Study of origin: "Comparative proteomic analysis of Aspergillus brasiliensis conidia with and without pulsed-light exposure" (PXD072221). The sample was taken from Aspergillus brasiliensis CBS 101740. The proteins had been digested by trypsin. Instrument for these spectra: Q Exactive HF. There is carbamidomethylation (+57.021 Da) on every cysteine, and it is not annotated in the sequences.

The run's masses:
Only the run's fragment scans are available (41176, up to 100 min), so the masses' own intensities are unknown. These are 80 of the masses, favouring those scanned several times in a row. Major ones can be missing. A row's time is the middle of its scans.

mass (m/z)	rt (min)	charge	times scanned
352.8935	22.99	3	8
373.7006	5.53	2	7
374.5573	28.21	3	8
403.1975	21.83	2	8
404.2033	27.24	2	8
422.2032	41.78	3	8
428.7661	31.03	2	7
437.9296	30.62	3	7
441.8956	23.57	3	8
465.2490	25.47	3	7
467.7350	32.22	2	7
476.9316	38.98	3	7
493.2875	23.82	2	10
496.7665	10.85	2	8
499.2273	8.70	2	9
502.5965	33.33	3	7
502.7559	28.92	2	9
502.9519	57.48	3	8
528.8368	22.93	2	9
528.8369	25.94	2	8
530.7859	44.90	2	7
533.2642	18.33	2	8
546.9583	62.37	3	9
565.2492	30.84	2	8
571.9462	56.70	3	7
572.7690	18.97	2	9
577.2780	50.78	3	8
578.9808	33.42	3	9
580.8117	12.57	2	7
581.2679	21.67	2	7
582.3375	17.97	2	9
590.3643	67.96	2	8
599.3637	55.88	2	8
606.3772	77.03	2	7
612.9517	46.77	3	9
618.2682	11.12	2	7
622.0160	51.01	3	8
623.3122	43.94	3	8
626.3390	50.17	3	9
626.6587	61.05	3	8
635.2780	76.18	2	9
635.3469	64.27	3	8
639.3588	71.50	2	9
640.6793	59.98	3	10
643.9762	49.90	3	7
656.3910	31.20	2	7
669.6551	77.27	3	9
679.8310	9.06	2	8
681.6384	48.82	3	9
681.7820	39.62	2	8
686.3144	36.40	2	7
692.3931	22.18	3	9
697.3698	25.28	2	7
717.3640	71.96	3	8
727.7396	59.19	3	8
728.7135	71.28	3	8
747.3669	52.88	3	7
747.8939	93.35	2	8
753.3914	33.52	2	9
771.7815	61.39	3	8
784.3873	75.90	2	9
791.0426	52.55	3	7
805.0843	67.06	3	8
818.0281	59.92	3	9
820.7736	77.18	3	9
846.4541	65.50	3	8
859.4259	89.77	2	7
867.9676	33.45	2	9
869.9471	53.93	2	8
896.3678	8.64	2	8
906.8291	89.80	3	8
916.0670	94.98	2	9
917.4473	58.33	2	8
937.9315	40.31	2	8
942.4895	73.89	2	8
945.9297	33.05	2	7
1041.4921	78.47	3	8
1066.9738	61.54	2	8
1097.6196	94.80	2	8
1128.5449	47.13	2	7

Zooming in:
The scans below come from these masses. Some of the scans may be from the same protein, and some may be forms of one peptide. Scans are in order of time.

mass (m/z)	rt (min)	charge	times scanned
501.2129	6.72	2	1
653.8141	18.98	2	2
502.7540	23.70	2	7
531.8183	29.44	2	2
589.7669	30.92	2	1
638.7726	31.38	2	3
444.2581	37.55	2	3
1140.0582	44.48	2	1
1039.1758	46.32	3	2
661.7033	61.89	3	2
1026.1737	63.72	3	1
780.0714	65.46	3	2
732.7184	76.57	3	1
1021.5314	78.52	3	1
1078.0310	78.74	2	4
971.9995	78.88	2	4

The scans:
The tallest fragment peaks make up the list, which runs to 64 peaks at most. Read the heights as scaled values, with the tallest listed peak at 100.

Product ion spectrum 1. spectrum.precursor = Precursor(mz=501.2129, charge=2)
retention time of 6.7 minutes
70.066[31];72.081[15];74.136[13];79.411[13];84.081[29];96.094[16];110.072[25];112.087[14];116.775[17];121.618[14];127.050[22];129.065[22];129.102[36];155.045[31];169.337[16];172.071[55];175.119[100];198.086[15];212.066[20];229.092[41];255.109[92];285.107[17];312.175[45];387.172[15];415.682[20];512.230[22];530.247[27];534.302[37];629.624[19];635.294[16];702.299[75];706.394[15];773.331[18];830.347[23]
Peak identities:
175.119 → y1
312.175 → y2
530.247 → y3
702.299 → y5
773.331 → y6
387.172 → y6^2+
830.347 → y7
415.682 → y7^2+
172.071 → b2
229.092 → b3
155.045 → b2-NH3
212.066 → b3-NH3
129.065 → int GA
110.072 → Imm-H
112.087 → Imm-R-NH3
Possible identities:
* GNGAGDW(+31.99)HR (0.90)
Protein: Uncharacterized protein (ASPBRDRAFT_179032, A0A1L9UH85)

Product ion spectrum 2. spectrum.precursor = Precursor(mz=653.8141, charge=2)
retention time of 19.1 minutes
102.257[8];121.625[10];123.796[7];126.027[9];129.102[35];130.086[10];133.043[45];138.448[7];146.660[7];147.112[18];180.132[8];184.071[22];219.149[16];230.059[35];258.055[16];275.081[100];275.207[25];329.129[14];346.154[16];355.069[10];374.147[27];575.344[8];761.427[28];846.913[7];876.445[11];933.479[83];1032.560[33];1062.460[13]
Peak identities:
147.112 → y1
275.207 → y2
575.344 → y5
761.427 → y6
876.445 → y7
933.479 → y8
1032.560 → y9
275.081 → b2
374.147 → b3
129.102 → y1-H2O
130.086 → y1-NH3
258.055 → b2-NH3
133.043 → a1
346.154 → a3
Possible identities:
* CNVGDWNSVKK (0.99)
Protein: L-xylulose reductase (ASPBRDRAFT_46084, A0A1L9UB81)

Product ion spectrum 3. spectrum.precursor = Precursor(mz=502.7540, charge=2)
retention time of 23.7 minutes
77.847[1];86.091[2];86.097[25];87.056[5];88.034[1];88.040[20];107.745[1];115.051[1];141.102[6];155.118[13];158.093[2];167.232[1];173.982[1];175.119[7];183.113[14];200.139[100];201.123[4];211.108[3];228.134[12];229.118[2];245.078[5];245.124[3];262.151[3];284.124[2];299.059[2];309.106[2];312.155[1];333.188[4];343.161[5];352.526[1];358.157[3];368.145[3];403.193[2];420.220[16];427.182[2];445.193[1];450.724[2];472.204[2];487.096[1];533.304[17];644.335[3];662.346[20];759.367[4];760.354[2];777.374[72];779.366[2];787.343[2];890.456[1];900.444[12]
Peak identities:
175.119 → y1
262.151 → y2
333.188 → y3
420.220 → y4
533.304 → y5
662.346 → y6
777.374 → y7
890.456 → y8
228.134 → b2
343.161 → b3
472.204 → b4
158.093 → y1-NH3
245.124 → y2-NH3
403.193 → y4-NH3
644.335 → y6-H2O
759.367 → y7-H2O
760.354 → y7-NH3
211.108 → b2-NH3
87.056 → a1
200.139 → a2
183.113 → int LS-H2O
201.123 → int LS
229.118 → int ID
245.078 → int DE
445.193 → int DELS
86.097 → Imm-L/I
88.040 → Imm-D
Possible identities:
* NIDELSASR (0.99)
Protein: Uncharacterized protein (ASPBRDRAFT_179032, A0A1L9UH85)

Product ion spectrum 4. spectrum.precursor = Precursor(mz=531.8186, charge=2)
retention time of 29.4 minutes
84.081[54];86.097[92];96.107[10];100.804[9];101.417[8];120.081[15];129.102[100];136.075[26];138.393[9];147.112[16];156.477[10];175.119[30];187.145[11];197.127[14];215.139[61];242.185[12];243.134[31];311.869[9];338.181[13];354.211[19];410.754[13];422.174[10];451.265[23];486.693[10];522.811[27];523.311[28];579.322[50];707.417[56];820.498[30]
Peak identities:
175.119 → y1
338.181 → y2
451.265 → y3
579.322 → y4
707.417 → y5
354.211 → y5^2+
820.498 → y6
410.754 → y6^2+
243.134 → b2
215.139 → a2
522.811 → parent-H2O^2+
242.185 → int LK
84.081 → Imm-K-NH3
86.097 → Imm-L/I
136.075 → Imm-Y
523.311 → parent-H2O^2+ 13C
Possible identities:
* ELLKQIYR (0.99)
Protein: Uncharacterized protein (ASPBRDRAFT_179032, A0A1L9UH85)

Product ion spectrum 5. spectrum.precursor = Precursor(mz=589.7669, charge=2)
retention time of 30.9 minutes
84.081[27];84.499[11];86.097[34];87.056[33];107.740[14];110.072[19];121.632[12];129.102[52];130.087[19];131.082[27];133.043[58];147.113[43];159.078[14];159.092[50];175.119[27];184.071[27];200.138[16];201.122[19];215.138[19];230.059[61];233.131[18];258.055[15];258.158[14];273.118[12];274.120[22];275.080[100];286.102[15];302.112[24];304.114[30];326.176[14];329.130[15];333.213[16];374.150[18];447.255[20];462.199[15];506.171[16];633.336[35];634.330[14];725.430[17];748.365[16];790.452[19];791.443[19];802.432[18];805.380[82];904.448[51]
Relative to scan 2, this peptide measures about 128.09 Da lighter. The peaks in common include that scan's b2, b3 and y1. Shifted by that mass: scan 2's y5 to 447.255 (y4 here), y6 to 633.336 (y5 here), y7 to 748.365 (y6 here), y8 to 805.380 (y7 here), y9 to 904.448 (y8 here).
Peak identities:
147.113 → y1
333.213 → y3
447.255 → y4
633.336 → y5
748.365 → y6
805.380 → y7
904.448 → y8
275.080 → b2
374.150 → b3
129.102 → y1-H2O
130.087 → y1-NH3
258.055 → b2-NH3
133.043 → a1
274.120 → int DW-CO
302.112 → int DW
84.081 → Imm-K-NH3
87.056 → Imm-N
159.092 → Imm-W
Possible identities:
* CNVGDWNSVK (0.99)
Protein: L-xylulose reductase (ASPBRDRAFT_46084, A0A1L9UB81)

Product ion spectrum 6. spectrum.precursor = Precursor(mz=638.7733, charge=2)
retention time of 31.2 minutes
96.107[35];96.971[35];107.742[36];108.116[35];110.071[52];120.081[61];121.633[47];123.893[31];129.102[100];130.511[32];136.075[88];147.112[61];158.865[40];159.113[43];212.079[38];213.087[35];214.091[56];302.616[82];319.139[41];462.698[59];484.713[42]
Peak identities: no assignments
Possible identities: none found

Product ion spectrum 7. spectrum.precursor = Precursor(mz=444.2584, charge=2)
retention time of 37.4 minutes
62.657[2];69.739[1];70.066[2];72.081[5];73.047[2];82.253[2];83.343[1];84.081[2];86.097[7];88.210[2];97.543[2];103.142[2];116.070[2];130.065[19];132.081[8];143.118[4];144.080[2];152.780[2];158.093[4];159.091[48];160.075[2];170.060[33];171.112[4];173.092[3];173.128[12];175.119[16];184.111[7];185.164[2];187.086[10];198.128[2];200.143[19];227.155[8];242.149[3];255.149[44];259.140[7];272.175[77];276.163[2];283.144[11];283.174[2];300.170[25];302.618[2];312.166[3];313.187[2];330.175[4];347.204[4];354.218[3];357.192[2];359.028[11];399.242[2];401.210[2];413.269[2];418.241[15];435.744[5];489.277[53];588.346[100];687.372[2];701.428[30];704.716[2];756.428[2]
Peak identities:
175.119 → y1
276.163 → y2
347.204 → y3
418.241 → y4
489.277 → y5
588.346 → y6
701.428 → y7
300.170 → b2
399.242 → b3
158.093 → y1-NH3
259.140 → y2-NH3
330.175 → y3-NH3
401.210 → y4-NH3
272.175 → a2
435.744 → parent-NH3^2+
143.118 → int VA-CO
171.112 → int VA
173.092 → int AT
242.149 → int VAA
313.187 → int VAAA
72.081 → Imm-V
86.097 → Imm-L/I
159.091 → Imm-W
Possible identities:
* WLVAAATR (0.99)
Protein: Uncharacterized protein (ASPBRDRAFT_179032, A0A1L9UH85)

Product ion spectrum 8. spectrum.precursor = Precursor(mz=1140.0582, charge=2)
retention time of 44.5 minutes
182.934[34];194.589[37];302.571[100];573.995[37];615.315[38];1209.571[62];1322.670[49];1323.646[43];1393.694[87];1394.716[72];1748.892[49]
Peak identities:
615.315 → y6
1209.571 → y11
1322.670 → y12
1393.694 → y13
1748.892 → y17
Possible identities:
* GCAELGANIALTYSSRPQGGEK (0.60)
Protein: L-xylulose reductase (ASPBRDRAFT_46084, A0A1L9UB81), if the peptide is right

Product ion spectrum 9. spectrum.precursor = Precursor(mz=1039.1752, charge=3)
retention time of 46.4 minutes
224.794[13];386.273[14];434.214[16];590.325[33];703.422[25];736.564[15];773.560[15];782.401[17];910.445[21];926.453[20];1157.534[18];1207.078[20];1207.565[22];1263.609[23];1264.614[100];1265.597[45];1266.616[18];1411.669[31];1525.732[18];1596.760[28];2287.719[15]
Peak identities:
782.401 → y7
1264.614 → y11
1411.669 → y12
1525.732 → y13
1596.760 → y14
1207.078 → y22^2+
1263.609 → y23^2+
590.325 → b6
703.422 → b7
926.453 → b18^2+
Possible identities:
* GKGSFIITSSM(+15.99)SGHIANFPQEQTSYNVAK (0.90)
Protein: L-xylulose reductase (ASPBRDRAFT_46084, A0A1L9UB81)

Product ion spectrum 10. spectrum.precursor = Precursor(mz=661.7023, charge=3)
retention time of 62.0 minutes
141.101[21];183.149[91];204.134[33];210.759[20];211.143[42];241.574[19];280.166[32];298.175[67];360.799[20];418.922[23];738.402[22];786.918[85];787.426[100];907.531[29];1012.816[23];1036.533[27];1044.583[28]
Peak identities:
204.134 → y2
907.531 → y8
1044.583 → y9
738.402 → y14^2+
786.918 → y15^2+
211.143 → b2
298.175 → b3
280.166 → b3-H2O
183.149 → a2
787.426 → y15^2+ 13C
Possible identities:
* PISIPSASSVHDLFSLKGK (0.90)
Protein: L-xylulose reductase (ASPBRDRAFT_46084, A0A1L9UB81)

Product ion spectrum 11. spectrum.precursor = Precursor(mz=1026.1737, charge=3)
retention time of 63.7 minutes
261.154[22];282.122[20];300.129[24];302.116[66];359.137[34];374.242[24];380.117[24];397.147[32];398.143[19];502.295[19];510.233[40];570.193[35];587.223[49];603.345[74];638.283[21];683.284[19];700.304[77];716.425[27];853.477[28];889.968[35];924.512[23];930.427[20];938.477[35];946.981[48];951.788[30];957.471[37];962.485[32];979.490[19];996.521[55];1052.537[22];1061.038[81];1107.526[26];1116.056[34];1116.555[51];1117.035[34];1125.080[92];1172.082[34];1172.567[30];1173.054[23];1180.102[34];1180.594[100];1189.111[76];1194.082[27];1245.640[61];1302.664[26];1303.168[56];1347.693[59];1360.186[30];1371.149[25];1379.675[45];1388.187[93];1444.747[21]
Peak identities:
261.154 → y2
374.242 → y3
502.295 → y4
603.345 → y5
716.425 → y6
853.477 → y7
924.512 → y8
1347.693 → y11
889.968 → y14^2+
946.981 → y15^2+
996.521 → y16^2+
1061.038 → y17^2+
1125.080 → y18^2+
1189.111 → y19^2+
1245.640 → y20^2+
1302.664 → y21^2+
1388.187 → y23^2+
302.116 → b2
359.137 → b3
587.223 → b5
700.304 → b6
938.477 → y15-NH3^2+
1052.537 → y17-NH3^2+
1116.056 → y18-H2O^2+
1116.555 → y18-NH3^2+
1180.102 → y19-H2O^2+
1180.594 → y19-NH3^2+
1379.675 → y23-NH3^2+
570.193 → b5-NH3
683.284 → b6-NH3
300.129 → int QGN
1303.168 → y21^2+ 13C
Possible identities:
* (+42.01)-MQGNNLQQEVNFQRPYYAHLTQLNK (0.99)
Protein: Uncharacterized protein (ASPBRDRAFT_179032, A0A1L9UH85)

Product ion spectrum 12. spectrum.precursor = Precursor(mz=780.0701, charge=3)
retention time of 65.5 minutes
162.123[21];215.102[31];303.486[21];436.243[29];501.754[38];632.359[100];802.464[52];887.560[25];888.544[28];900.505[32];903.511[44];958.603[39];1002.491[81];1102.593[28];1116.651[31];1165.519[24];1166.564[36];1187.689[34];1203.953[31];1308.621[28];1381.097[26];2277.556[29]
Peak identities:
436.243 → y4
632.359 → y6
802.464 → y8
903.511 → y9
1102.593 → y11
1002.491 → b9
501.754 → b9^2+
Possible identities:
* FAGRNDLLDYAAQTGIPVTSTK (0.90)
Protein: Argininosuccinate synthase (ASPBRDRAFT_46323, A0A1L9UBH9)

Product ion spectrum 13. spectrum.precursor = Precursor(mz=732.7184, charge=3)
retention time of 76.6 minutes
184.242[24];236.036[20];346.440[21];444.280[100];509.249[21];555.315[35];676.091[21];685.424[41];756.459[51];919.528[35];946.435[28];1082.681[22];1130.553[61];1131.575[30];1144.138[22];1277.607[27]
Peak identities:
444.280 → y4
685.424 → y6
756.459 → y7
919.528 → y8
946.435 → b8
1130.553 → b10
1277.607 → b11
555.315 → y5-NH3
Possible identities:
* GNDQVRFELAFYAIQPSIK (0.90)
Protein: Argininosuccinate synthase (ASPBRDRAFT_46323, A0A1L9UBH9)

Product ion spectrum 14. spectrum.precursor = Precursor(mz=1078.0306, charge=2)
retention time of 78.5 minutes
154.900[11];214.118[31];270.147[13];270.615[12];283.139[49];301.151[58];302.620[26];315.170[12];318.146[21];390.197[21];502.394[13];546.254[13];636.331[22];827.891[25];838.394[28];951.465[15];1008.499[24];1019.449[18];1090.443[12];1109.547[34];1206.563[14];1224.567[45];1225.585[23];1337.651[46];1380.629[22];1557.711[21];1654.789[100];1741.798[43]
Peak identities:
390.197 → y3
636.331 → y5
838.394 → y7
951.465 → y8
1008.499 → y9
1109.547 → y10
1224.567 → y11
1337.651 → y12
1654.789 → y15
827.891 → y15^2+
1741.798 → y16
214.118 → b2
301.151 → b3
1206.563 → y11-H2O
283.139 → b3-H2O
318.146 → int PGY
546.254 → int PGYID
Possible identities:
* VNSISPGYIDTGLSDFVDQK (0.99)
Protein: L-xylulose reductase (ASPBRDRAFT_46084, A0A1L9UB81)

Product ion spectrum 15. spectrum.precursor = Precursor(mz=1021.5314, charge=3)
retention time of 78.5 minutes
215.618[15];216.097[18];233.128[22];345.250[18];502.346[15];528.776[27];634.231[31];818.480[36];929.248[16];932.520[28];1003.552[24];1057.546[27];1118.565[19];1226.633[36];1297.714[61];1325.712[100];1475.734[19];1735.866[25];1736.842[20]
Peak identities:
345.250 → y3
818.480 → y7
932.520 → y8
1003.552 → y9
1475.734 → y13
1735.866 → y15
528.776 → b9^2+
1226.633 → b11
1325.712 → b12
634.231 → int PYEED
Possible identities:
* RPAEVFLNELGVPYEEDVANPNYVVVK via the M+2 peak (0.90)
Protein: Thiamine thiazole synthase (ASPBRDRAFT_112378, A0A1L9V0Z5)

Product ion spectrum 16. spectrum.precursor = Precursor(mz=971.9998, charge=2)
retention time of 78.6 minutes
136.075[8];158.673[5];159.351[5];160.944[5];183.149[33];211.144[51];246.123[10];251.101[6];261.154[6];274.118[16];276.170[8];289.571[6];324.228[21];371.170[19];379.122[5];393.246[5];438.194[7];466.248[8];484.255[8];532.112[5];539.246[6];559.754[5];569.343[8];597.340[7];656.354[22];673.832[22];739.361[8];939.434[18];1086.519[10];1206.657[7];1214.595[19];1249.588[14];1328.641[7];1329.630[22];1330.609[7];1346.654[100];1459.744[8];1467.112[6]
Peak identities:
261.154 → y2
1346.654 → y12
673.832 → y12^2+
1459.744 → y13
274.118 → b2
371.170 → b3
484.255 → b4
597.340 → b5
1328.641 → y12-H2O
1329.630 → y12-NH3
466.248 → b4-H2O
246.123 → a2
569.343 → a5
183.149 → int PI-CO
211.144 → int PI
276.170 → int FK
324.228 → int PIL
438.194 → int PPQD
539.246 → int PPQDT
Possible identities:
* SWPILPPQDTSLAEFKN (0.90)
Protein: Uncharacterized protein (ASPBRDRAFT_179032, A0A1L9UH85)

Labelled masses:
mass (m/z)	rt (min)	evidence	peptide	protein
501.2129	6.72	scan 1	GNGAGDW(+31.99)HR	Uncharacterized protein (A0A1L9UH85)
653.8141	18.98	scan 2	CNVGDWNSVKK	L-xylulose reductase (A0A1L9UB81)
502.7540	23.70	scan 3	NIDELSASR	Uncharacterized protein (A0A1L9UH85)
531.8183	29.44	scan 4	ELLKQIYR	Uncharacterized protein (A0A1L9UH85)
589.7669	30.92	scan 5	CNVGDWNSVK	L-xylulose reductase (A0A1L9UB81)
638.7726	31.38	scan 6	unknown	-
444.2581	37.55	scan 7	WLVAAATR	Uncharacterized protein (A0A1L9UH85)
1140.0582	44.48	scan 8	GCAELGANIALTYSSRPQGGEK (uncertain)	L-xylulose reductase (A0A1L9UB81), if the peptide is right
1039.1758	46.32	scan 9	GKGSFIITSSM(+15.99)SGHIANFPQEQTSYNVAK	L-xylulose reductase (A0A1L9UB81)
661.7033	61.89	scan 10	PISIPSASSVHDLFSLKGK	L-xylulose reductase (A0A1L9UB81)
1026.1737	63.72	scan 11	(+42.01)-MQGNNLQQEVNFQRPYYAHLTQLNK	Uncharacterized protein (A0A1L9UH85)
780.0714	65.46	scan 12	FAGRNDLLDYAAQTGIPVTSTK	Argininosuccinate synthase (A0A1L9UBH9)
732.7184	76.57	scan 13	GNDQVRFELAFYAIQPSIK	Argininosuccinate synthase (A0A1L9UBH9)
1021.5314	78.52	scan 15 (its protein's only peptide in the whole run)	RPAEVFLNELGVPYEEDVANPNYVVVK via the M+2 peak	Thiamine thiazole synthase (A0A1L9V0Z5) (rests on one peptide)
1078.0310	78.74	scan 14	VNSISPGYIDTGLSDFVDQK	L-xylulose reductase (A0A1L9UB81)
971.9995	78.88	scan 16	SWPILPPQDTSLAEFKN	Uncharacterized protein (A0A1L9UH85)

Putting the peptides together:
- Scans 1, 3, 4, 7, 11 and 16: 6 peptides of Uncharacterized protein (ASPBRDRAFT_179032, A0A1L9UH85). These scans cover residues 1-42, 86-93, 101-109 and 124-140 of its 141 residues.
- Scans 2, 5, 9, 10 and 14: 5 peptides of L-xylulose reductase (ASPBRDRAFT_46084, A0A1L9UB81). These scans cover residues 41-59, 118-128, 189-217 and 237-256 of its 305 residues. Scan 8 may belong here too.
- Scans 12 and 13: 2 peptides of Argininosuccinate synthase (ASPBRDRAFT_46323, A0A1L9UBH9). These scans cover residues 123-141 and 155-176 of its 417 residues.